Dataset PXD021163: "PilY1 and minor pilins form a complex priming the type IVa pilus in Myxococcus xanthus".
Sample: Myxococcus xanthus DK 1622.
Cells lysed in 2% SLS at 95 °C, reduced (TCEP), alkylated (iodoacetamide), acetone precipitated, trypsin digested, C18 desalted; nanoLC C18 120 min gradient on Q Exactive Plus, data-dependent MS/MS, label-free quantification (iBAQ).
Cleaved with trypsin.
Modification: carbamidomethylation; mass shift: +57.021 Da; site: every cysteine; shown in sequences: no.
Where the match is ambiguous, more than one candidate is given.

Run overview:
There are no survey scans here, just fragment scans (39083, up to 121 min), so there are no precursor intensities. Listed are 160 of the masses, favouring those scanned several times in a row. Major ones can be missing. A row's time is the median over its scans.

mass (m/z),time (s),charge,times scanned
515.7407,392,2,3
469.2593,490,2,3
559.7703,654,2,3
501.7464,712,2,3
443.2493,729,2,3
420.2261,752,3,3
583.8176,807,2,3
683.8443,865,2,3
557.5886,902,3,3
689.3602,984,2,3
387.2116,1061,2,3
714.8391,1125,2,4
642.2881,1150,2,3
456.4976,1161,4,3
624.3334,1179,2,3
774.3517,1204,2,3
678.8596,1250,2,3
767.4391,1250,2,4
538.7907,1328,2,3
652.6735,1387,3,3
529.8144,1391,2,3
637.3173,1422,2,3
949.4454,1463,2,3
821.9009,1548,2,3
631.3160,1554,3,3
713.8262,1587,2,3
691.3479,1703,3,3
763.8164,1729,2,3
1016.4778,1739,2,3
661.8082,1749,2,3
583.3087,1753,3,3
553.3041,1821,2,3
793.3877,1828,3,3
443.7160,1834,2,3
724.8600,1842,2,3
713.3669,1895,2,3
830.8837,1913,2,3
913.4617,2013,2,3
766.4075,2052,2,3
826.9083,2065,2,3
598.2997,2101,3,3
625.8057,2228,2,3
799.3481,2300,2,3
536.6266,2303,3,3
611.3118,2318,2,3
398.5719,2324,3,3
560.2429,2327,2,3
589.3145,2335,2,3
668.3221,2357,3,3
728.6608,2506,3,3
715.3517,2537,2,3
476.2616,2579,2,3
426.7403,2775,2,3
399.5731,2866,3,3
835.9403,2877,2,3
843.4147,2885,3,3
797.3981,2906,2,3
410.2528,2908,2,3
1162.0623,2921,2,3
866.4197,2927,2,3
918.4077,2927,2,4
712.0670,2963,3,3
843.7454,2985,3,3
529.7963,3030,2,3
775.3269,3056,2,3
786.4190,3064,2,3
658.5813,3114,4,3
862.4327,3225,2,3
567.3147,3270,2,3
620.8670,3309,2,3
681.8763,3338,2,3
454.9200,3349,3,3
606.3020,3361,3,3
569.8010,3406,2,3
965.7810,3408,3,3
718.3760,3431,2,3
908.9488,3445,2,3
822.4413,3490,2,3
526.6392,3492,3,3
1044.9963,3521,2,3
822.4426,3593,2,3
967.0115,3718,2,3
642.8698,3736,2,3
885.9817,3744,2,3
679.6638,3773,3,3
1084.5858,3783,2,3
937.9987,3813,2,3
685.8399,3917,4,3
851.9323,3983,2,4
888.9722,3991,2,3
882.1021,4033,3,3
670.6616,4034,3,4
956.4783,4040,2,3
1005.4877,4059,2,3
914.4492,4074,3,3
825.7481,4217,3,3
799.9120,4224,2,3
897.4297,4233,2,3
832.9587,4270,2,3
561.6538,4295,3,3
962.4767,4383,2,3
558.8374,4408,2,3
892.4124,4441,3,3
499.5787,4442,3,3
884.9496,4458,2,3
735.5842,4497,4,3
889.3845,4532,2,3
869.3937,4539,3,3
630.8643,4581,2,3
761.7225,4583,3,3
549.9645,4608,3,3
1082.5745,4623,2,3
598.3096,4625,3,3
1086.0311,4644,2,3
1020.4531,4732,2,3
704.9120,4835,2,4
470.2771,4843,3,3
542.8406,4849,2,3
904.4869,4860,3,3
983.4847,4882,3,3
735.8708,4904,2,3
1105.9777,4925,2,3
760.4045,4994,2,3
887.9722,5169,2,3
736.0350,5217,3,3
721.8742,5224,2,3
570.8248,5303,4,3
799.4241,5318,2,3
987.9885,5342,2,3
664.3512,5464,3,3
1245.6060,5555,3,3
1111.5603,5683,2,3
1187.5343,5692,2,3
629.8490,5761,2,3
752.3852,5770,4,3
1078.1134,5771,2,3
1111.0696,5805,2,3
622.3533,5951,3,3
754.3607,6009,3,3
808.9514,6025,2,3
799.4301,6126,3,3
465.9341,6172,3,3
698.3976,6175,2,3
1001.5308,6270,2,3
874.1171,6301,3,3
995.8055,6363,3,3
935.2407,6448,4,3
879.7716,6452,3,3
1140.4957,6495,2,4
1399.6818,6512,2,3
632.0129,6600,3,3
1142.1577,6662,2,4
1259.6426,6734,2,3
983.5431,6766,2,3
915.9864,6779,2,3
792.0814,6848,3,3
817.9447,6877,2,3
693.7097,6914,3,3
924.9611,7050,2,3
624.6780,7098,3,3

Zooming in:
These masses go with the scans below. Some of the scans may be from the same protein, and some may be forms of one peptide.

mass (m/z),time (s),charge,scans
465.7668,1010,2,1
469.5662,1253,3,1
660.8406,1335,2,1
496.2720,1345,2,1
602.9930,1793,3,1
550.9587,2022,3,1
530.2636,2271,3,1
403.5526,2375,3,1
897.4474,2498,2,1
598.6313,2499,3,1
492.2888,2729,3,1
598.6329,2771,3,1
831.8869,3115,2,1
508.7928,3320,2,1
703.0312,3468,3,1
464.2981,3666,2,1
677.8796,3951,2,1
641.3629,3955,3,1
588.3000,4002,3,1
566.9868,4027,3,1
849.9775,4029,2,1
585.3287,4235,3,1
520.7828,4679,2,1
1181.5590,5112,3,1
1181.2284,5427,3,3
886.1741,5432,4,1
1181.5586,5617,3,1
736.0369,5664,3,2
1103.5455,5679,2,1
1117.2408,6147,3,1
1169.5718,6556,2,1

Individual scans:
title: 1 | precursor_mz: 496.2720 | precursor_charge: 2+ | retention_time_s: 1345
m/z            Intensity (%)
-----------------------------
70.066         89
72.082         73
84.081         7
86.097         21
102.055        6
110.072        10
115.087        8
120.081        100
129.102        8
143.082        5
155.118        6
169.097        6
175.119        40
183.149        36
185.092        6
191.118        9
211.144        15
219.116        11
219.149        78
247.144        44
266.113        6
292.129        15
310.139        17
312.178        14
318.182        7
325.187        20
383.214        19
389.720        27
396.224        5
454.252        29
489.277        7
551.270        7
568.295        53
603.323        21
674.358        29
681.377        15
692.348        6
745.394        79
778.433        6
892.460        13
Sequences that fit:
* VFAANTNVR (99%)
Protein: Matrix-associated zinc metalloprotease FibA (fibA, Q1CZD2)
Peak identities:
  175.119 y1 +R
  489.277 y4 +TNV
  603.323 y5 +N
  674.358 y6 +A
  745.394 y7 +A
  892.460 y8 +F
  247.144 b2 +VF
  318.182 b3 +A
  219.149 a2
  115.087 internal AA-CO
  143.082 internal AA
  72.082 immonium V
  120.081 immonium F

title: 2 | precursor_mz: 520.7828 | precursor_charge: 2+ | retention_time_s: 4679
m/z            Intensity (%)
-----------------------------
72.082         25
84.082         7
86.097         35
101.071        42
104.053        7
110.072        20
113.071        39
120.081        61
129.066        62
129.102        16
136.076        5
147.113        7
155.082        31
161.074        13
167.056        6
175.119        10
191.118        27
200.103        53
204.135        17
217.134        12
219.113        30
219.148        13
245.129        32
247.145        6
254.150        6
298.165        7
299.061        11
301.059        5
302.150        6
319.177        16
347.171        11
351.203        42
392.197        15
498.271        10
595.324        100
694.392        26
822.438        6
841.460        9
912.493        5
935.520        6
Sequences that fit:
* GAAFVPFFGK (99%)
Protein: Bacterial lipid A biosynthesis acyltransferase (MXAN_7159, Q1CWF1)
Peak identities:
  147.113 y1 +K
  204.135 y2 +G
  351.203 y3 +F
  498.271 y4 +F
  595.324 y5 +P
  298.165 y5^2
  694.392 y6 +V
  841.460 y7 +F
  912.493 y8 +A
  129.066 b2 +GA
  200.103 b3 +A
  347.171 b4 +F
  129.102 y1-H2O
  101.071 a2
  319.177 a4
  191.118 internal AF-CO
  217.134 internal PF-CO
  219.113 internal AF
  219.148 internal FV-CO
  245.129 internal PF
  247.145 internal FV
  392.197 internal PFF
  72.082 immonium V
  84.082 immonium K-NH3
  120.081 immonium F

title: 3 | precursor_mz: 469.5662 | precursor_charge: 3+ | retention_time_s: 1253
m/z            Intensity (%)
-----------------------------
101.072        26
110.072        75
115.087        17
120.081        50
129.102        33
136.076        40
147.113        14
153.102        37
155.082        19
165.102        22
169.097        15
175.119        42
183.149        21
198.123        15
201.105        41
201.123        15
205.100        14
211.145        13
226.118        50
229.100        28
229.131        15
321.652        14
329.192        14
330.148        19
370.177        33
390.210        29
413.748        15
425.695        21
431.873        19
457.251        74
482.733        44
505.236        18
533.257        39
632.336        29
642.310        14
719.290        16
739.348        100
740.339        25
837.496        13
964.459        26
Sequences that fit:
* LPMTPQPHDGGTR (99%)
Protein: Aconitate hydratase A (MXAN_1282, Q1DCT4)
Peak identities:
  175.119 y1 +R
  390.210 y4 +GGT
  505.236 y5 +D
  321.652 y6^2 +H
  739.348 y7 +P
  370.177 y7^2
  964.459 y9 +PQ
  482.733 y9^2
  533.257 y10^2 +T
  431.873 y12^3 +PM
  211.145 b2 +LP
  425.695 y8-NH3^2
  183.149 a2
  198.123 internal PQ-CO
  201.105 internal PM-CO
  226.118 internal PQ
  229.100 internal PM
  330.148 internal PMT
  101.072 immonium Q
  110.072 immonium H

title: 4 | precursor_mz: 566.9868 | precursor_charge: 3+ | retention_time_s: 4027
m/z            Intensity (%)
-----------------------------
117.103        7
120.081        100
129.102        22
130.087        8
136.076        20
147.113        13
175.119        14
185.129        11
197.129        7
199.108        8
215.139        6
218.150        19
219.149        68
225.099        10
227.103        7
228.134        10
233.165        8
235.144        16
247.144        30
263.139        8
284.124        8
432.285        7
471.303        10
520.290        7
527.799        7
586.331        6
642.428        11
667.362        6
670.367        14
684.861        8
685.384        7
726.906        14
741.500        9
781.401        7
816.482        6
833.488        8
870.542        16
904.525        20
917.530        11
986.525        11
Sequences that fit:
* VFLAVDHTVDAVTLAK (99%)
Protein: Aconitate hydratase A (MXAN_1282, Q1DCT4)
Peak identities:
  147.113 y1 +K
  218.150 y2 +A
  432.285 y4 +TL
  816.482 y8
  917.530 y9 +T
  527.799 y10^2 +H
  670.367 y13^2 +AVD
  726.906 y14^2 +L
  247.144 b2 +VF
  684.861 b13^2
  129.102 y1-H2O
  130.087 y1-NH3
  219.149 a2
  185.129 internal LA
  197.129 internal TL-H2O
  215.139 internal TL
  120.081 immonium F

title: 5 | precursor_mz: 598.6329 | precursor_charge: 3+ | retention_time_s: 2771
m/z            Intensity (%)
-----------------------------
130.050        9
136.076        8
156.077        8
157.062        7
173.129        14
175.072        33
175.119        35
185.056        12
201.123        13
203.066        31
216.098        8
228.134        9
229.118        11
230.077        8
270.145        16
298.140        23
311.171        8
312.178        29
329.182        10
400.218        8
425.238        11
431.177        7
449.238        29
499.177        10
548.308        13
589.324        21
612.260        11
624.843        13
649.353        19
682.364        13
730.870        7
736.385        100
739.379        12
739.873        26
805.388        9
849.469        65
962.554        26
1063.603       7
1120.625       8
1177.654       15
Sequences that fit:
* DSIDN(+0.98)AGGTLISTVHHR (98%)
Protein: Matrix-associated zinc metalloprotease FibA (fibA, Q1CZD2)
Peak identities:
  175.119 y1 +R
  312.178 y2 +H
  449.238 y3 +H
  548.308 y4 +V
  649.353 y5 +T
  736.385 y6 +S
  849.469 y7 +I
  425.238 y7^2
  962.554 y8 +L
  1063.603 y9 +T
  1120.625 y10 +G
  1177.654 y11 +G
  589.324 y11^2
  624.843 y12^2 +A
  682.364 y13^2 +N(+0.98)
  739.873 y14^2 +D
  203.066 b2 +DS
  431.177 b4 +ID
  730.870 y14-H2O^2
  185.056 b2-H2O
  298.140 b3-H2O
  175.072 a2
  173.129 internal SI-CO
  201.123 internal SI
  216.098 internal GGT
  229.118 internal ID
  329.182 internal GGTL

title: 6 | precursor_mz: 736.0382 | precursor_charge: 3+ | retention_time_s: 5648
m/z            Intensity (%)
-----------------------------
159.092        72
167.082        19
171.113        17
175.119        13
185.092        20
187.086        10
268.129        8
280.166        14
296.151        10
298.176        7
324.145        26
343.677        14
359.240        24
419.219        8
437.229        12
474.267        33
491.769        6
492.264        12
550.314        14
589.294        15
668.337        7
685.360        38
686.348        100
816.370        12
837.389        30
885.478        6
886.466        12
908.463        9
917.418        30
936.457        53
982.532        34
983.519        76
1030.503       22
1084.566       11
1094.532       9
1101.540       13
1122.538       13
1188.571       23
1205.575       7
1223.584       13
Sequences that fit:
* HWLIGDDVWTPSIPN(+0.98)DALR (99%)
Protein: Matrix-associated zinc metalloprotease FibA (fibA, Q1CZD2)
Peak identities:
  175.119 y1 +R
  359.240 y3 +AL
  474.267 y4 +D
  589.294 y5 +N(+0.98)
  686.348 y6 +P
  343.677 y6^2
  886.466 y8 +SI
  983.519 y9 +P
  492.264 y9^2
  1084.566 y10 +T
  685.360 y12^2 +VW
  324.145 b2 +HW
  437.229 b3 +L
  550.314 b4 +I
  837.389 b7 +GDD
  936.457 b8 +V
  1122.538 b9 +W
  1223.584 b10 +T
  668.337 y6-H2O
  419.219 b3-H2O
  1205.575 b10-H2O
  296.151 a2
  908.463 a8
  167.082 internal PS-H2O
  171.113 internal IG
  185.092 internal PS
  280.166 internal PSI-H2O
  298.176 internal PSI
  159.092 immonium W

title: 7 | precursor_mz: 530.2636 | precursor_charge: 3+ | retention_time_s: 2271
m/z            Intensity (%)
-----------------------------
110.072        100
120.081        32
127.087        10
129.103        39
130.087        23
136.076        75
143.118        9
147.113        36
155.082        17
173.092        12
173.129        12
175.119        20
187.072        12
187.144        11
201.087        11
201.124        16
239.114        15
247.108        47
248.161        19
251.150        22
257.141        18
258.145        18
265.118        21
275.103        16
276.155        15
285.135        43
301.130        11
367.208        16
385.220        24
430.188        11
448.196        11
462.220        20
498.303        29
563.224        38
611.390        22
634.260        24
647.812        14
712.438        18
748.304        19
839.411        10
Sequences that fit:
* HFYDANETILHTK (99%)
Protein: Aconitate hydratase A (MXAN_1282, Q1DCT4)
Peak identities:
  147.113 y1 +K
  248.161 y2 +T
  385.220 y3 +H
  498.303 y4 +L
  611.390 y5 +I
  712.438 y6 +T
  285.135 b2 +HF
  448.196 b3 +Y
  563.224 b4 +D
  634.260 b5 +A
  748.304 b6 +N
  129.103 y1-H2O
  130.087 y1-NH3
  367.208 y3-H2O
  430.188 b3-H2O
  257.141 a2
  187.072 internal DA
  239.114 internal HT
  251.150 internal LH
  110.072 immonium H
  120.081 immonium F
  136.076 immonium Y

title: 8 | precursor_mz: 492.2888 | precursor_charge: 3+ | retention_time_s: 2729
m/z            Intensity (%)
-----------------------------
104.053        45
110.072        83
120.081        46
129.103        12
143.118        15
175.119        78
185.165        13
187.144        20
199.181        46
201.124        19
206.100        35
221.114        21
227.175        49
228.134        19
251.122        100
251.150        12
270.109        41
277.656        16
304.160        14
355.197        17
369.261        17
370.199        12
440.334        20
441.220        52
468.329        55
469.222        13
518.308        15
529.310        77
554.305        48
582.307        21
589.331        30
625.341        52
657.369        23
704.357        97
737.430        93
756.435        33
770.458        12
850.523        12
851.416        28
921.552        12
Sequences that fit:
* RLVVPGDLAIHER (99%)
Protein: Aconitate hydratase A (MXAN_1282, Q1DCT4)
Peak identities:
  175.119 y1 +R
  304.160 y2 +E
  441.220 y3 +H
  221.114 y3^2
  554.305 y4 +I
  277.656 y4^2
  625.341 y5 +A
  369.261 b3 +RLV
  468.329 b4 +V
  737.430 b7 +PGD
  850.523 b8 +L
  921.552 b9 +A
  440.334 a4
  270.109 internal PGD
  110.072 immonium H

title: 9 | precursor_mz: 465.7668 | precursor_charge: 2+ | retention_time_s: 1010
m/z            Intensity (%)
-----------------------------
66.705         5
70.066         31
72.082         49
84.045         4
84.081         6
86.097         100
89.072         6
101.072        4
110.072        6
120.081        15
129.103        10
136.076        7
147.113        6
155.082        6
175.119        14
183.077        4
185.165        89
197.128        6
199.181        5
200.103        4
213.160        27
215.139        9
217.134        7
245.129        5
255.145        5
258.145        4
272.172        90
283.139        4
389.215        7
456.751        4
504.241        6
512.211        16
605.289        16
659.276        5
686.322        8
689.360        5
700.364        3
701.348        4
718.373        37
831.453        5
Sequences that fit:
* VILTDNQK (99%)
Protein: Matrix-associated zinc metalloprotease FibA (fibA, Q1CZD2)
Peak identities:
  147.113 y1 +K
  389.215 y3 +NQ
  504.241 y4 +D
  605.289 y5 +T
  718.373 y6 +L
  831.453 y7 +I
  213.160 b2 +VI
  129.103 y1-H2O
  258.145 y2-NH3
  700.364 y6-H2O
  701.348 y6-NH3
  185.165 a2
  197.128 internal LT-H2O
  215.139 internal LT
  72.082 immonium V
  84.045 immonium Q-NH3
  84.081 immonium K-NH3
  86.097 immonium L/I
  101.072 immonium Q

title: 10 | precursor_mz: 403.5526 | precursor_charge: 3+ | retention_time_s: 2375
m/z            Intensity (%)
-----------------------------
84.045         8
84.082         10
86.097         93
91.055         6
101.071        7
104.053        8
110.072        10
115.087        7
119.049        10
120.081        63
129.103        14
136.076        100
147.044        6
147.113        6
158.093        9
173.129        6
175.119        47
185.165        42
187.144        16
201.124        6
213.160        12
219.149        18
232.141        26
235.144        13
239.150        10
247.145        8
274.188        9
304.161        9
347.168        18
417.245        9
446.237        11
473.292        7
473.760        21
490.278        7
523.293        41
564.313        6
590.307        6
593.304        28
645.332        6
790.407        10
Sequences that fit:
* YVRPEFLER (99%)
Protein: Aconitate hydratase A (MXAN_1282, Q1DCT4)
Peak identities:
  175.119 y1 +R
  304.161 y2 +E
  417.245 y3 +L
  564.313 y4 +F
  790.407 y6 +PE
  473.760 y7^2 +R
  523.293 y8^2 +V
  645.332 b5
  158.093 y1-NH3
  235.144 a2
  84.045 immonium E-H2O
  86.097 immonium L/I
  120.081 immonium F
  136.076 immonium Y

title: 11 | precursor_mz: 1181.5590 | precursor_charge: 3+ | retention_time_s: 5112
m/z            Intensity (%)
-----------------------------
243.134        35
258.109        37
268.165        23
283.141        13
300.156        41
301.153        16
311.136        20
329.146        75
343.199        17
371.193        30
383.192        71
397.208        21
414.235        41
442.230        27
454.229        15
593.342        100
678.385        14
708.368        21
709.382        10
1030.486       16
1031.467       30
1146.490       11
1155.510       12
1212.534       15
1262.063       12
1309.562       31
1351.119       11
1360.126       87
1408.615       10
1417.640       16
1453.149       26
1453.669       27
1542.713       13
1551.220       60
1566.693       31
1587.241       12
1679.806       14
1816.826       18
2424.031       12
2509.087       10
Sequences that fit:
* IEGAAPVADPVVNTNYDHLGTVYDCYN(+0.98)TLFGR (99%)
Protein: Matrix-associated zinc metalloprotease FibA (fibA, Q1CZD2)
Peak identities:
  593.342 y5
  708.368 y6 +N(+0.98)
  1031.467 y8 +CY
  1146.490 y9 +D
  1309.562 y10 +Y
  1408.615 y11 +V
  1566.693 y13 +GT
  1816.826 y15 +HL
  1155.510 y19^2
  1212.534 y20^2 +N
  1262.063 y21^2 +V
  1360.126 y23^2 +PV
  1417.640 y24^2 +D
  1453.149 y25^2 +A
  1551.220 y27^2 +PV
  243.134 b2 +IE
  300.156 b3 +G
  371.193 b4 +A
  442.230 b5 +A
  709.382 b8 +PVA
  1351.119 y23-H2O^2
  1542.713 y27-NH3^2
  343.199 a4
  414.235 a5
  258.109 internal EGA
  268.165 internal APV
  329.146 internal EGAA
  383.192 internal PVAD

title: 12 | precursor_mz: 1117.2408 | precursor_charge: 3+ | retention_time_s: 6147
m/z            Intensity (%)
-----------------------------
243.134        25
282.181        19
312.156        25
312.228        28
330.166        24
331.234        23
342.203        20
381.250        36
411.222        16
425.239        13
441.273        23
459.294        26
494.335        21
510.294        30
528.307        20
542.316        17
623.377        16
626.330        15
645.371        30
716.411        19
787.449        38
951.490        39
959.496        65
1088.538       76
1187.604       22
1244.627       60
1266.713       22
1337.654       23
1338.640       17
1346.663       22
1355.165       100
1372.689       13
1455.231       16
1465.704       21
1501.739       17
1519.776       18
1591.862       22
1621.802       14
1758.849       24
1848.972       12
Sequences that fit:
* VVLESLPSGDRLPLDWAEQGVEGDAAWQALK (99%)
Protein: Bacterial lipid A biosynthesis acyltransferase (MXAN_7159, Q1CWF1)
Peak identities:
  331.234 y3 +ALK
  459.294 y4 +Q
  645.371 y5 +W
  716.411 y6 +A
  787.449 y7 +A
  959.496 y9 +GD
  1088.538 y10 +E
  1187.604 y11 +V
  1244.627 y12 +G
  1372.689 y13 +Q
  1501.739 y14 +E
  1758.849 y16 +WA
  1355.165 y25^2
  1455.231 y27^2 +SL
  1519.776 y28^2 +E
  312.228 b3 +VVL
  441.273 b4 +E
  528.307 b5 +S
  1266.713 b12
  1591.862 b15 +PLD
  1848.972 b17 +WA
  1346.663 y25-NH3^2
  510.294 b5-H2O
  623.377 b6-H2O
  243.134 internal LE
  312.156 internal LES-H2O
  330.166 internal LES
  342.203 internal VLE
  626.330 internal PSGDRL

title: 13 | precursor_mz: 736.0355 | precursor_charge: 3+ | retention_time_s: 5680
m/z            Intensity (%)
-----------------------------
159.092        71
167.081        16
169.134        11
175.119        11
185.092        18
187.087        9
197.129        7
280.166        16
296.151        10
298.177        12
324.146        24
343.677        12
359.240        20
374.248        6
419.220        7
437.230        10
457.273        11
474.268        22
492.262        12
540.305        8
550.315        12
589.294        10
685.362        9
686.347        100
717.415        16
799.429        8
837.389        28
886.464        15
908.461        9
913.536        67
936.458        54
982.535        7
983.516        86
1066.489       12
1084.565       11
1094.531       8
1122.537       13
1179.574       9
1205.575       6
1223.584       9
The same precursor as scan 6. The peaks in common include that scan's y5, y6, y6^2, y8, y9, y9^2, y10 and y12^2.
Sequences that fit:
* HWLIGDDVWTPSIPN(+0.98)DALR (99%)
Protein: Matrix-associated zinc metalloprotease FibA (fibA, Q1CZD2)
Peak identities:
  175.119 y1 +R
  359.240 y3 +AL
  474.268 y4 +D
  589.294 y5 +N(+0.98)
  686.347 y6 +P
  343.677 y6^2
  799.429 y7 +I
  886.464 y8 +S
  983.516 y9 +P
  492.262 y9^2
  1084.565 y10 +T
  685.362 y12^2 +VW
  324.146 b2 +HW
  437.230 b3 +L
  550.315 b4 +I
  837.389 b7 +GDD
  936.458 b8 +V
  1122.537 b9 +W
  1223.584 b10 +T
  419.220 b3-H2O
  1205.575 b10-H2O
  296.151 a2
  908.461 a8
  167.081 internal PS-H2O
  185.092 internal PS
  280.166 internal PSI-H2O
  298.177 internal PSI
  159.092 immonium W

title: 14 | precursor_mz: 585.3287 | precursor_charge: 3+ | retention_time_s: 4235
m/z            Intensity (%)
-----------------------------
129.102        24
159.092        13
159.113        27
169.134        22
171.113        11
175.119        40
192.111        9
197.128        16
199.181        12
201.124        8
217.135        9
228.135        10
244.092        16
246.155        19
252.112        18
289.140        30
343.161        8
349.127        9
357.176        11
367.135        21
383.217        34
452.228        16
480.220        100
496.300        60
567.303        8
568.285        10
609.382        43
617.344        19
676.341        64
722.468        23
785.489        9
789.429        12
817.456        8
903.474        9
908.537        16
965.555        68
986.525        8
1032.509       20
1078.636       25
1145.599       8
Sequences that fit:
* HNDIPVLGGELILHAR (99%)
Protein: Matrix-associated zinc metalloprotease FibA (fibA, Q1CZD2)
Peak identities:
  175.119 y1 +R
  246.155 y2 +A
  383.217 y3 +H
  192.111 y3^2
  496.300 y4 +L
  609.382 y5 +I
  722.468 y6 +L
  908.537 y8 +GE
  965.555 y9 +G
  1078.636 y10 +L
  252.112 b2 +HN
  367.135 b3 +D
  480.220 b4 +I
  289.140 b5^2 +P
  676.341 b6 +V
  789.429 b7 +L
  903.474 b9 +GG
  1032.509 b10 +E
  1145.599 b11 +L
  349.127 b3-H2O
  452.228 a4
  169.134 internal PV-CO
  171.113 internal LG
  197.128 internal PV
  228.135 internal LGG
  244.092 internal GGE
  343.161 internal NDI
  357.176 internal LGGE

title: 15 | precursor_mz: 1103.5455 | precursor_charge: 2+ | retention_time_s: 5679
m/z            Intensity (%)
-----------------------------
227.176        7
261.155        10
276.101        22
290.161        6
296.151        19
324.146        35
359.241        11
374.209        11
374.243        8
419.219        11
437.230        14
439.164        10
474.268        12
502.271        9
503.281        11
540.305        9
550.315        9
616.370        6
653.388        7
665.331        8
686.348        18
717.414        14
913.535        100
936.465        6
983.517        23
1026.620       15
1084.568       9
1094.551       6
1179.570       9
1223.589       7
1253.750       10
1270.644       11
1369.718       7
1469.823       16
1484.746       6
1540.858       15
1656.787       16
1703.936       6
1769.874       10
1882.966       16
Same neutral mass as scan 13, at another charge and at about the same time. The peaks in common include scan 13's b4, b8, b10, y3, y4, y6, y9 and y10.
Sequences that fit:
* HWLIGDDVWTPSIPN(+0.98)DALR (98%)
Protein: Matrix-associated zinc metalloprotease FibA (fibA, Q1CZD2)
Peak identities:
  359.241 y3 +ALR
  474.268 y4 +D
  686.348 y6 +PN(+0.98)
  983.517 y9 +PSI
  1084.568 y10 +T
  1270.644 y11 +W
  1369.718 y12 +V
  1484.746 y13 +D
  1656.787 y15 +GD
  1769.874 y16 +I
  1882.966 y17 +L
  324.146 b2 +HW
  437.230 b3 +L
  550.315 b4 +I
  936.465 b8
  1223.589 b10 +WT
  419.219 b3-H2O
  296.151 a2
  1094.551 precursor-H2O^2
  227.176 internal LI

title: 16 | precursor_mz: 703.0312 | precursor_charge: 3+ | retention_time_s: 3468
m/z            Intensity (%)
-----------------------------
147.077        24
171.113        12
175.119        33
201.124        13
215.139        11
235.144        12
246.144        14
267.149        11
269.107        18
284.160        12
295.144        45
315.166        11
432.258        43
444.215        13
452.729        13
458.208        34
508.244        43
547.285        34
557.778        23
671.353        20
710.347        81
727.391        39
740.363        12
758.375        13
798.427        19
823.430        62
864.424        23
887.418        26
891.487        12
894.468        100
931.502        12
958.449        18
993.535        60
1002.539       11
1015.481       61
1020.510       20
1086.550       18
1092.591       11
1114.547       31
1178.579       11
Sequences that fit:
* LRQEGSSEQVVALYDSAVR (99%)
Protein: DUF559 domain-containing protein (MXAN_1593, Q1DBX8)
Peak identities:
  175.119 y1 +R
  432.258 y4 +SAV
  547.285 y5 +D
  710.347 y6 +Y
  823.430 y7 +L
  894.468 y8 +A
  993.535 y9 +V
  671.353 b6
  758.375 b7 +S
  887.418 b8 +E
  444.215 b8^2
  1015.481 b9 +Q
  508.244 b9^2
  1114.547 b10 +V
  557.778 b10^2
  740.363 b7-H2O
  1086.550 a10
  171.113 internal VA

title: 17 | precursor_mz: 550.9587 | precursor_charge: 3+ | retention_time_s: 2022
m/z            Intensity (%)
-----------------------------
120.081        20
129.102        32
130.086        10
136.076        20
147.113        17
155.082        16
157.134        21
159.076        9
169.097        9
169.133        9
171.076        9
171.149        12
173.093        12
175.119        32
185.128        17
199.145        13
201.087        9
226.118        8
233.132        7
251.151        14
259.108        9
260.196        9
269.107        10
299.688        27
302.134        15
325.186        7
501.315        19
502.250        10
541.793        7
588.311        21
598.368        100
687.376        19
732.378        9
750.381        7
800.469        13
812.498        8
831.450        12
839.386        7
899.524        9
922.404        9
Sequences that fit:
* LHN(+0.98)GNNTSTLPGAVVR (60%)
* LHNGN(+0.98)NTSTLPGAVVR (15%)
* LHNGNN(+0.98)TSTLPGAVVR (10%)
* another sequence or form (15%)
The fragments leave the site open.
Protein: Matrix-associated zinc metalloprotease FibA (fibA, Q1CZD2)
Peak identities for the leading candidate:
  175.119 y1 +R
  501.315 y5
  598.368 y6 +P
  299.688 y6^2
  812.498 y8 +TL
  899.524 y9 +S
  251.151 b2 +LH
  922.404 b9-H2O
  226.118 internal PGA
  325.186 internal PGAV

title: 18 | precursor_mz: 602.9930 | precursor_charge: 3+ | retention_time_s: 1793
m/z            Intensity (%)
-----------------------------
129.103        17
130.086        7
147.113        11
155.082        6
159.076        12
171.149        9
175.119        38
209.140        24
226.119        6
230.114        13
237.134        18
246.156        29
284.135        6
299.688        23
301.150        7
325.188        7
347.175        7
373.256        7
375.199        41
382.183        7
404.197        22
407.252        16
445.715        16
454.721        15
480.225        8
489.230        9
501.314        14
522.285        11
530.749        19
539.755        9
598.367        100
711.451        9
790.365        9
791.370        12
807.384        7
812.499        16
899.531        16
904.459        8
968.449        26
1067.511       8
Sequences that fit:
* RLHN(+0.98)GNNTSTLPGAVVR (95%)
Protein: Matrix-associated zinc metalloprotease FibA (fibA, Q1CZD2)
Peak identities:
  175.119 y1 +R
  373.256 y3 +VV
  501.314 y5 +GA
  598.367 y6 +P
  299.688 y6^2
  711.451 y7 +L
  812.499 y8 +T
  899.531 y9 +S
  407.252 b3 +RLH
  347.175 b6^2 +N(+0.98)GN
  807.384 b7 +N
  404.197 b7^2
  454.721 b8^2 +T
  790.365 b7-NH3
  445.715 b8-H2O^2
  489.230 b9-H2O^2
  539.755 b10-H2O^2
  155.082 internal PG
  226.119 internal PGA
  325.188 internal PGAV

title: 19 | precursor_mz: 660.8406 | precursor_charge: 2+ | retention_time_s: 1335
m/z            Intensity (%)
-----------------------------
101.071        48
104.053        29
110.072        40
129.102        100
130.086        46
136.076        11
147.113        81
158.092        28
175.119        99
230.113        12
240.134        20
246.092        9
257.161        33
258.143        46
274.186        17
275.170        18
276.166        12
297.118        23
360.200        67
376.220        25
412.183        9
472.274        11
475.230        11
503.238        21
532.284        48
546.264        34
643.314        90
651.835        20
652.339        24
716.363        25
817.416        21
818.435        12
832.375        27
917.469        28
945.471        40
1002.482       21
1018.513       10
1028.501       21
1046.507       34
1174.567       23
Sequences that fit:
* MNTRPMTLTQK (99%)
Protein: Aconitate hydratase A (MXAN_1282, Q1DCT4)
Peak identities:
  147.113 y1 +K
  275.170 y2 +Q
  376.220 y3 +T
  818.435 y7
  246.092 b2 +MN
  503.238 b4 +TR
  832.375 b7 +PMT
  945.471 b8 +L
  1046.507 b9 +T
  1174.567 b10 +Q
  129.102 y1-H2O
  130.086 y1-NH3
  257.161 y2-H2O
  258.143 y2-NH3
  472.274 y4-NH3
  1028.501 b9-H2O
  917.469 a8
  1018.513 a9
  651.835 precursor-H2O^2
  652.339 precursor-NH3^2
  101.071 immonium Q
  104.053 immonium M

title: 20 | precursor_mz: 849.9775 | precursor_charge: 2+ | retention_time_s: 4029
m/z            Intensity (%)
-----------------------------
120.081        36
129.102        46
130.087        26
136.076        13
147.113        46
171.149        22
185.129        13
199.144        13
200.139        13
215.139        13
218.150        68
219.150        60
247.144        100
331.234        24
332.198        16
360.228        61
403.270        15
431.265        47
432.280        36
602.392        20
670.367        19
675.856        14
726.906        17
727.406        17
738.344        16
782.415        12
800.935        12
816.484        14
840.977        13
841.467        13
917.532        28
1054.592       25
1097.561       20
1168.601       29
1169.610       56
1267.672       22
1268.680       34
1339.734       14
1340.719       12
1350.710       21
Same neutral mass as scan 4, in a different charge state and at about the same time. Shared peaks include scan 4's b2, y1, y2, y4, y8, y9, y13^2 and y14^2.
Sequences that fit:
* VFLAVDHTVDAVTLAK (99%)
Protein: Aconitate hydratase A (MXAN_1282, Q1DCT4)
Peak identities:
  147.113 y1 +K
  218.150 y2 +A
  331.234 y3 +L
  432.280 y4 +T
  602.392 y6 +AV
  816.484 y8 +VD
  917.532 y9 +T
  1054.592 y10 +H
  1169.610 y11 +D
  1268.680 y12 +V
  1339.734 y13 +A
  670.367 y13^2
  726.906 y14^2 +L
  247.144 b2 +VF
  360.228 b3 +L
  431.265 b4 +A
  782.415 b7 +VDH
  1097.561 b10 +TVD
  1168.601 b11 +A
  1267.672 b12 +V
  129.102 y1-H2O
  130.087 y1-NH3
  200.139 y2-H2O
  1350.710 b13-H2O
  675.856 b13-H2O^2
  219.150 a2
  403.270 a4
  840.977 precursor-H2O^2
  841.467 precursor-NH3^2
  185.129 internal LA
  215.139 internal TL
  332.198 internal FLA
  120.081 immonium F
  727.406 y14^2 iso1

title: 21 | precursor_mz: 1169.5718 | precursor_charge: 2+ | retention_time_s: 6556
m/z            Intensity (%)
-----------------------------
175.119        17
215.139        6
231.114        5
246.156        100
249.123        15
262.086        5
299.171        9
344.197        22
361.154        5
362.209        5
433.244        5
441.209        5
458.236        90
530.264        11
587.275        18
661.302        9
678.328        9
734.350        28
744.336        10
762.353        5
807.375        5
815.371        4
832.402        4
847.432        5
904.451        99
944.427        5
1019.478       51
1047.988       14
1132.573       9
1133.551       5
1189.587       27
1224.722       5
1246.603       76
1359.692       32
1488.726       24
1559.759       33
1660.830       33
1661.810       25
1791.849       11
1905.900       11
Sequences that fit:
* FTIANMTAELGGLN(+0.98)GIFEPDAR (99%)
Protein: Aconitate hydratase A (MXAN_1282, Q1DCT4)
Peak identities:
  175.119 y1 +R
  246.156 y2 +A
  458.236 y4 +PD
  587.275 y5 +E
  734.350 y6 +F
  847.432 y7 +I
  904.451 y8 +G
  1019.478 y9 +N(+0.98)
  1132.573 y10 +L
  1189.587 y11 +G
  1246.603 y12 +G
  1359.692 y13 +L
  1488.726 y14 +E
  1559.759 y15 +A
  1660.830 y16 +T
  1791.849 y17 +M
  1905.900 y18 +N
  249.123 b2 +FT
  362.209 b3 +I
  433.244 b4 +A
  678.328 b6 +NM
  441.209 y4-NH3
  231.114 b2-H2O
  344.197 b3-H2O
  530.264 b5-NH3
  661.302 b6-NH3
  762.353 b7-NH3
  832.402 b8-H2O
  215.139 internal TI
  299.171 internal IAN

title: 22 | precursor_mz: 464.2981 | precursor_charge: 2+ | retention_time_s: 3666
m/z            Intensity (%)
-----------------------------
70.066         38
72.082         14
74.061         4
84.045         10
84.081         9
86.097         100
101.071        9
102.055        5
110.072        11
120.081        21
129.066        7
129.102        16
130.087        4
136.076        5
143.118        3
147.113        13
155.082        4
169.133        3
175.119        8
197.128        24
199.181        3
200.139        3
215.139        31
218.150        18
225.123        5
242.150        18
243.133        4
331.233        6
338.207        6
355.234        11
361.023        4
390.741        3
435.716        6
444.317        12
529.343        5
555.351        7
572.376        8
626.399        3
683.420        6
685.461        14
Sequences that fit:
* EILQLIAK (99%)
Protein: DNA-binding response regulator, LuxR family (MXAN_4072, Q1D523)
Peak identities:
  147.113 y1 +K
  218.150 y2 +A
  331.233 y3 +I
  444.317 y4 +L
  572.376 y5 +Q
  685.461 y6 +L
  243.133 b2 +EI
  129.102 y1-H2O
  130.087 y1-NH3
  200.139 y2-H2O
  555.351 y5-NH3
  225.123 b2-H2O
  338.207 b3-H2O
  102.055 a1
  215.139 a2
  242.150 internal LQ
  355.234 internal ILQ
  84.045 immonium E-H2O
  84.081 immonium K-NH3
  86.097 immonium L/I
  101.071 immonium Q

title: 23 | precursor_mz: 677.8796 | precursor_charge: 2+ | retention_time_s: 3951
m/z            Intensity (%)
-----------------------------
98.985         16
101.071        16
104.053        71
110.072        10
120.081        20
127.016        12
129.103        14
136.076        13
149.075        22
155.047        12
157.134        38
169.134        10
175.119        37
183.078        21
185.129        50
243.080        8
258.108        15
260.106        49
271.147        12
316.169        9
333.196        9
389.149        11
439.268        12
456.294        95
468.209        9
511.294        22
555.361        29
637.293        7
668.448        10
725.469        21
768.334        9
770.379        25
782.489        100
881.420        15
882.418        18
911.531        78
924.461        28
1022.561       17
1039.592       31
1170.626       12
Sequences that fit:
* ALMQEGGLVPAIR (99%)
Protein: Aconitate hydratase A (MXAN_1282, Q1DCT4)
Peak identities:
  175.119 y1 +R
  456.294 y4 +PAI
  555.361 y5 +V
  668.448 y6 +L
  725.469 y7 +G
  782.489 y8 +G
  911.531 y9 +E
  1039.592 y10 +Q
  1170.626 y11 +M
  185.129 b2 +AL
  316.169 b3 +M
  439.268 y4-NH3
  1022.561 y10-NH3
  511.294 y10-H2O^2
  157.134 a2
  258.108 internal QE
  260.106 internal MQ
  389.149 internal MQE
  101.071 immonium Q
  104.053 immonium M

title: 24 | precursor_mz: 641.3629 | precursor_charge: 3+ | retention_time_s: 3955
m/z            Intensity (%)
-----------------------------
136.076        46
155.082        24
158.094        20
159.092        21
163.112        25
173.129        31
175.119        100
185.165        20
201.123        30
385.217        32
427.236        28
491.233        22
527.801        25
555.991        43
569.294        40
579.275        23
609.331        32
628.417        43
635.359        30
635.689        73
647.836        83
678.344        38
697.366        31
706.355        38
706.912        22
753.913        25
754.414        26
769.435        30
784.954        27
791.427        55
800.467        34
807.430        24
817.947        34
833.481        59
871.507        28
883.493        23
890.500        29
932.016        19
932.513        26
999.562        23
Sequences that fit:
* RLDRPWVQAGDVLQLR (99%)
Protein: Aconitate hydratase A (MXAN_1282, Q1DCT4)
Peak identities:
  175.119 y1 +R
  628.417 y5
  800.467 y7 +GD
  871.507 y8 +A
  999.562 y9 +Q
  769.435 y13^2
  883.493 y15^2 +LD
  385.217 b3 +RLD
  647.836 b11^2
  697.366 b12^2 +V
  753.913 b13^2 +L
  817.947 b14^2 +Q
  158.094 y1-NH3
  807.430 b6-NH3
  635.359 precursor-H2O^3
  635.689 precursor-NH3^3
  159.092 immonium W
  754.414 b13^2 iso1

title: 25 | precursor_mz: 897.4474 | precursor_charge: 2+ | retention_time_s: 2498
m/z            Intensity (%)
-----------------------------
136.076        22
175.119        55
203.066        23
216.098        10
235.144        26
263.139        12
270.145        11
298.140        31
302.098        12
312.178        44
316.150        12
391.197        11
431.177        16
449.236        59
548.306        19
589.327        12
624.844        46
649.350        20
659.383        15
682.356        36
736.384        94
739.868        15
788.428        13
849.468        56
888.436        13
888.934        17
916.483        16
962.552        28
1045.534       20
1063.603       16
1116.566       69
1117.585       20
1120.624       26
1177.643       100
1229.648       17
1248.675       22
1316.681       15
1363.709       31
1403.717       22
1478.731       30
The same neutral mass as scan 5, in a different charge state, but 5 min earlier. The peaks in common include scan 5's y8, y9, y10, y11, y11^2, y12^2, y13^2 and y14^2.
Sequences that fit:
* DSIDN(+0.98)AGGTLISTVHHR (99%)
Protein: Matrix-associated zinc metalloprotease FibA (fibA, Q1CZD2)
Peak identities:
  175.119 y1 +R
  312.178 y2 +H
  449.236 y3 +H
  548.306 y4 +V
  649.350 y5 +T
  736.384 y6 +S
  849.468 y7 +I
  962.552 y8 +L
  1063.603 y9 +T
  1120.624 y10 +G
  1177.643 y11 +G
  589.327 y11^2
  1248.675 y12 +A
  624.844 y12^2
  1363.709 y13 +N(+0.98)
  682.356 y13^2
  1478.731 y14 +D
  739.868 y14^2
  203.066 b2 +DS
  316.150 b3 +I
  431.177 b4 +D
  298.140 b3-H2O
  888.436 precursor-H2O^2
  888.934 precursor-NH3^2
  216.098 internal GGT
  302.098 internal DN(+0.98)A

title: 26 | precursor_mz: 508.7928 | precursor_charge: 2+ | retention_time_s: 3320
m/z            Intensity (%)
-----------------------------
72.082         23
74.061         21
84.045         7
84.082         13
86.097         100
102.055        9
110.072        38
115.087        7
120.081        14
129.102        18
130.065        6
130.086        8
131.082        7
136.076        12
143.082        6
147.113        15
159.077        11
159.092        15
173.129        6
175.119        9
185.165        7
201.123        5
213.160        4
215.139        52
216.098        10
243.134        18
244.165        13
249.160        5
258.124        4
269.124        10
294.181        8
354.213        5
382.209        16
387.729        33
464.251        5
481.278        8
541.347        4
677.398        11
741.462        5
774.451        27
Sequences that fit:
* LEPGNLVFK (99%)
Protein: Matrix-associated zinc metalloprotease FibA (fibA, Q1CZD2)
Peak identities:
  147.113 y1 +K
  294.181 y2 +F
  677.398 y6
  774.451 y7 +P
  387.729 y7^2
  243.134 b2 +LE
  129.102 y1-H2O
  130.086 y1-NH3
  215.139 a2
  185.165 internal LV-CO
  213.160 internal LV
  269.124 internal PGN
  382.209 internal PGNL
  481.278 internal PGNLV
  72.082 immonium V
  84.045 immonium E-H2O
  84.082 immonium K-NH3
  86.097 immonium L/I
  102.055 immonium E
  120.081 immonium F

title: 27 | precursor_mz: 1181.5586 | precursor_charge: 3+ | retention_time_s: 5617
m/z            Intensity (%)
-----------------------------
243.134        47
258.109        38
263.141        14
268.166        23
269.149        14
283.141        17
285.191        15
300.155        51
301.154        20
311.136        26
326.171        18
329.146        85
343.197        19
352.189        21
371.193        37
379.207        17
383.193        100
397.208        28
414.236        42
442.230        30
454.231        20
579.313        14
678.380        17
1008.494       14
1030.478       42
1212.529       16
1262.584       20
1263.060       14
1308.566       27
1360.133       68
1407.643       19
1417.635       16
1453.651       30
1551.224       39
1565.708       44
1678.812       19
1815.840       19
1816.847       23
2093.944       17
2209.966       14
The same precursor as scan 11, but 8 min later. A modification may sit on another residue here, which would move the fragments between the two sites. Shared peaks include scan 11's b2, b3, b4, b5, y20^2, y23^2, y24^2 and y27^2.
Sequences that fit:
* IEGAAPVADPVVNTN(+0.98)YDHLGTVYDCYNTLFGR (50%)
* IEGAAPVADPVVN(+0.98)TNYDHLGTVYDCYNTLFGR (35%)
The fragments leave the site open.
Protein: Matrix-associated zinc metalloprotease FibA (fibA, Q1CZD2)
Peak identities for the leading candidate:
  379.207 y3 +FGR
  1030.478 y8
  1308.566 y10 +YD
  1407.643 y11 +V
  1565.708 y13 +GT
  1678.812 y14 +L
  1815.840 y15 +H
  2093.944 y17 +YD
  1212.529 y20^2 +NTN(+0.98)
  1360.133 y23^2 +PVV
  1417.635 y24^2 +D
  1551.224 y27^2 +PVA
  243.134 b2 +IE
  300.155 b3 +G
  371.193 b4 +A
  442.230 b5 +A
  343.197 a4
  414.236 a5
  258.109 internal EGA
  263.141 internal VY
  268.166 internal APV
  329.146 internal EGAA
  383.193 internal PVAD
  579.313 internal PVADPV
  1816.847 y15 iso1

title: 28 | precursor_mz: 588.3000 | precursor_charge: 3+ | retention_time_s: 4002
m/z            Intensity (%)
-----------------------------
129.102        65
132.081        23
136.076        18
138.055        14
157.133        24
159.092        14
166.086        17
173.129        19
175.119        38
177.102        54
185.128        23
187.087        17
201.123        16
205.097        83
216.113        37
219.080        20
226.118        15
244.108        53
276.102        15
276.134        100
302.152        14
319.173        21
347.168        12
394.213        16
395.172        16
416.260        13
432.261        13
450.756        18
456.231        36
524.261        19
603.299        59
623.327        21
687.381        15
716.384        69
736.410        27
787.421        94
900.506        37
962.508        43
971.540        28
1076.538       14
Sequences that fit:
* GWVTDKNPELVYWR (99%)
Protein: Matrix-associated zinc metalloprotease FibA (fibA, Q1CZD2)
Peak identities:
  175.119 y1 +R
  524.261 y3 +YW
  623.327 y4 +V
  736.410 y5 +L
  962.508 y7 +PE
  1076.538 y8 +N
  244.108 b2 +GW
  216.113 a2
  136.076 immonium Y
  159.092 immonium W

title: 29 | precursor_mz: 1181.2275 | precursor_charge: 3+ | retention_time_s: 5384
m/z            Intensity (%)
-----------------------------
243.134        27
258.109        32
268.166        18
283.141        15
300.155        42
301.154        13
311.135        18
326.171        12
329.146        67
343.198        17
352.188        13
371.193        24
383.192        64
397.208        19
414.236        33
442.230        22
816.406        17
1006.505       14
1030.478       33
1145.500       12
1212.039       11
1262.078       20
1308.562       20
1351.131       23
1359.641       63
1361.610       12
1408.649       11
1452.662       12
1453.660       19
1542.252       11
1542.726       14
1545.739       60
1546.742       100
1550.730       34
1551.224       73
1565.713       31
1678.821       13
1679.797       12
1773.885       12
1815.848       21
Compared with scan 11, this peptide measures about 0.99 Da lighter. Shared peaks include scan 11's b2, b3, b4 and b5. Shifted by that mass: scan 11's y8 to 1030.478, y9 to 1145.500, y10 to 1308.562, y13 to 1565.713, y15 to 1815.848.
Sequences that fit:
* IEGAAPVADPVVNTNYDHLGTVYDCYNTLFGR (90%)
Protein: Matrix-associated zinc metalloprotease FibA (fibA, Q1CZD2)
Peak identities:
  1030.478 y8
  1145.500 y9 +D
  1308.562 y10 +Y
  1565.713 y13 +GTV
  1815.848 y15 +HL
  1212.039 y20^2
  1359.641 y23^2 +PVV
  1452.662 y25^2 +AD
  1550.730 y27^2 +PV
  243.134 b2 +IE
  300.155 b3 +G
  371.193 b4 +A
  442.230 b5 +A
  1351.131 y23-NH3^2
  343.198 a4
  414.236 a5
  258.109 internal EGA
  268.166 internal APV
  329.146 internal EGAA
  383.192 internal PVAD
  1551.224 y27^2 iso1

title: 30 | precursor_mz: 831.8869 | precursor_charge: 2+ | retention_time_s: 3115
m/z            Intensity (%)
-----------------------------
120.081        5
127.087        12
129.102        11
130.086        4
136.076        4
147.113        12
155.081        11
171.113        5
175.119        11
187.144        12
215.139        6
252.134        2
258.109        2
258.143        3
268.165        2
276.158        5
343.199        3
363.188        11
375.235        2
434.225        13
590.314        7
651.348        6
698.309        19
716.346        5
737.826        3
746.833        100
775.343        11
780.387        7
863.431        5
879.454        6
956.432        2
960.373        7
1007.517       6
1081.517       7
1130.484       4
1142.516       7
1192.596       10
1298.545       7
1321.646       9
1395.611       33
Sequences that fit:
* IGPPGCSMCLGVASEK (99%)
Protein: Aconitate hydratase A (MXAN_1282, Q1DCT4)
Peak identities:
  147.113 y1 +K
  276.158 y2 +E
  363.188 y3 +S
  434.225 y4 +A
  590.314 y6 +GV
  863.431 y8 +CL
  1081.517 y10 +SM
  1298.545 y12 +GC
  1395.611 y13 +P
  698.309 y13^2
  746.833 y14^2 +P
  775.343 y15^2 +G
  171.113 b2 +IG
  268.165 b3 +P
  960.373 b9
  1130.484 b11 +LG
  129.102 y1-H2O
  130.086 y1-NH3
  258.143 y2-H2O
  737.826 y14-H2O^2
  127.087 internal GP-CO
  155.081 internal GP
  252.134 internal GPP
Further peaks fit a co-eluting peptide: TLQEGQQVEFEVTR, 2+, precursor 832.42. Ions: y1 175.119, b2 215.139, b3 343.199, y3 375.235, y5 651.348, y6 780.387, y7 879.454, y8 1007.517, y10 1192.596, y11 1321.646

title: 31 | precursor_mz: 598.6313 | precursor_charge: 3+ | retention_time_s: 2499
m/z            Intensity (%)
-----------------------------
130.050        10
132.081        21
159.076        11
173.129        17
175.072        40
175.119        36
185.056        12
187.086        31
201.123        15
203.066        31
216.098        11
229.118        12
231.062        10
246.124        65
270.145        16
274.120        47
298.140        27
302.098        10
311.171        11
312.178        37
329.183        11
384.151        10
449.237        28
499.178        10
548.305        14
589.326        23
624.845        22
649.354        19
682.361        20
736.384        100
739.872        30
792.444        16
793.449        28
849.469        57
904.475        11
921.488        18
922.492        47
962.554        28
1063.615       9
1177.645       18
Same precursor as scan 5, but 5 min earlier. Shared peaks include that scan's y6, y7, y8, y11, y11^2, y12^2, y13^2 and y14^2.
Sequences that fit:
* DSIDN(+0.98)AGGTLISTVHHR (99%)
Protein: Matrix-associated zinc metalloprotease FibA (fibA, Q1CZD2)
Peak identities:
  175.119 y1 +R
  312.178 y2 +H
  449.237 y3 +H
  548.305 y4 +V
  649.354 y5 +T
  736.384 y6 +S
  849.469 y7 +I
  962.554 y8 +L
  1177.645 y11 +GGT
  589.326 y11^2
  624.845 y12^2 +A
  682.361 y13^2 +N(+0.98)
  739.872 y14^2 +D
  203.066 b2 +DS
  185.056 b2-H2O
  298.140 b3-H2O
  175.072 a2
  159.076 internal GT
  173.129 internal SI-CO
  201.123 internal SI
  216.098 internal GGT
  229.118 internal ID
  231.062 internal DN(+0.98)
  302.098 internal DN(+0.98)A
  329.183 internal GGTL

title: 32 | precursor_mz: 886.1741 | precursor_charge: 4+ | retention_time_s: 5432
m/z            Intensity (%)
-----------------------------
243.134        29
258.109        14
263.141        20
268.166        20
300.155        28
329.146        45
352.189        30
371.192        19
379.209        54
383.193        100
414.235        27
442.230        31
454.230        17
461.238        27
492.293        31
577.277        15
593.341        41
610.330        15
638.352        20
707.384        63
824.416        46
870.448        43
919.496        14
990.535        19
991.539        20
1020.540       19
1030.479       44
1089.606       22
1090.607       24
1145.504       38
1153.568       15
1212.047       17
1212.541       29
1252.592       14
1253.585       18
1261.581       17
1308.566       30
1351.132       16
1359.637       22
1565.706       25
The same neutral mass as scan 29, at another charge. The peaks in common include that scan's b4, b5, y8, y9, y10, y13, y20^2 and y23^2.
Sequences that fit:
* IEGAAPVADPVVNTNYDHLGTVYDCYNTLFGR (99%)
Protein: Matrix-associated zinc metalloprotease FibA (fibA, Q1CZD2)
Peak identities:
  379.209 y3 +FGR
  492.293 y4 +L
  593.341 y5 +T
  707.384 y6 +N
  870.448 y7 +Y
  1030.479 y8 +C
  1145.504 y9 +D
  1308.566 y10 +Y
  1565.706 y13 +GTV
  1212.047 y20^2
  1261.581 y21^2 +V
  1359.637 y23^2 +PV
  243.134 b2 +IE
  300.155 b3 +G
  371.192 b4 +A
  442.230 b5 +A
  638.352 b7 +PV
  824.416 b9 +AD
  1020.540 b11 +PV
  1351.132 y23-NH3^2
  414.235 a5
  258.109 internal EGA
  263.141 internal VY
  268.166 internal APV
  329.146 internal EGAA
  383.193 internal PVAD
  1212.541 y20^2 iso1

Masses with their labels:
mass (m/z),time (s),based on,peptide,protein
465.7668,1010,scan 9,VILTDNQK,fibA
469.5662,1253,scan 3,LPMTPQPHDGGTR,Aconitate hydratase A (Q1DCT4)
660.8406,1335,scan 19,MNTRPMTLTQK,Aconitate hydratase A (Q1DCT4)
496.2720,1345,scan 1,VFAANTNVR,fibA
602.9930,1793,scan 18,RLHN(+0.98)GNNTSTLPGAVVR,fibA
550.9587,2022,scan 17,LHN(+0.98)GNNTSTLPGAVVR (site uncertain),fibA
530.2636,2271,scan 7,HFYDANETILHTK,Aconitate hydratase A (Q1DCT4)
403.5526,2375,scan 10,YVRPEFLER,Aconitate hydratase A (Q1DCT4)
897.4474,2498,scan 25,DSIDN(+0.98)AGGTLISTVHHR,fibA
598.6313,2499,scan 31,DSIDN(+0.98)AGGTLISTVHHR,fibA
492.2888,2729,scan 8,RLVVPGDLAIHER,Aconitate hydratase A (Q1DCT4)
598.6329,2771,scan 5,DSIDN(+0.98)AGGTLISTVHHR,fibA
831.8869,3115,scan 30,IGPPGCSMCLGVASEK,Aconitate hydratase A (Q1DCT4)
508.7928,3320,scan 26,LEPGNLVFK,fibA
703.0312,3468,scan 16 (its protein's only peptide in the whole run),LRQEGSSEQVVALYDSAVR,DUF559 domain-containing protein (Q1DBX8) (rests on one peptide)
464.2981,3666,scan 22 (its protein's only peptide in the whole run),EILQLIAK,"DNA-binding response regulator, LuxR family (Q1D523) (rests on one peptide)"
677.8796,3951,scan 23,ALMQEGGLVPAIR,Aconitate hydratase A (Q1DCT4)
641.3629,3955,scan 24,RLDRPWVQAGDVLQLR,Aconitate hydratase A (Q1DCT4)
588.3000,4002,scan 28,GWVTDKNPELVYWR,fibA
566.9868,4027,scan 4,VFLAVDHTVDAVTLAK,Aconitate hydratase A (Q1DCT4)
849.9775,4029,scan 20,VFLAVDHTVDAVTLAK,Aconitate hydratase A (Q1DCT4)
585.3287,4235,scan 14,HNDIPVLGGELILHAR,fibA
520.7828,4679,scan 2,GAAFVPFFGK,Bacterial lipid A biosynthesis acyltransferase (Q1CWF1)
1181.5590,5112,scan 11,IEGAAPVADPVVNTNYDHLGTVYDCYN(+0.98)TLFGR,fibA
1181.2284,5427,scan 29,IEGAAPVADPVVNTNYDHLGTVYDCYNTLFGR,fibA
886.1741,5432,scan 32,IEGAAPVADPVVNTNYDHLGTVYDCYNTLFGR,fibA
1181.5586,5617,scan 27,IEGAAPVADPVVNTN(+0.98)YDHLGTVYDCYNTLFGR (site uncertain),fibA
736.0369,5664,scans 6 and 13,HWLIGDDVWTPSIPN(+0.98)DALR,fibA
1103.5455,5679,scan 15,HWLIGDDVWTPSIPN(+0.98)DALR,fibA
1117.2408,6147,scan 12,VVLESLPSGDRLPLDWAEQGVEGDAAWQALK,Bacterial lipid A biosynthesis acyltransferase (Q1CWF1)
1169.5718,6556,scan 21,FTIANMTAELGGLN(+0.98)GIFEPDAR,Aconitate hydratase A (Q1DCT4)

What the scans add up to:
- Scans 1, 5, 6, 9, 11, 13, 14, 15, 17, 18, 25, 26, 27, 28, 29, 31 and 32: 10 peptides of Matrix-associated zinc metalloprotease FibA (fibA, Q1CZD2). These scans cover residues 48-55, 96-104, 122-137, 141-149, 178-191, 241-306 and 389-407 of its 744 residues.
- Scans 2 and 12: 2 peptides of Bacterial lipid A biosynthesis acyltransferase (MXAN_7159, Q1CWF1). These scans cover residues 121-151 and 242-251 of its 361 residues.
- Scans 3, 4, 7, 8, 10, 19, 20, 21, 23, 24 and 30: 10 peptides of Aconitate hydratase A (MXAN_1282, Q1DCT4). These scans cover residues 1-11, 19-34, 66-81, 103-115, 221-242, 341-353, 370-385, 464-476, 522-530 and 632-644 of its 656 residues.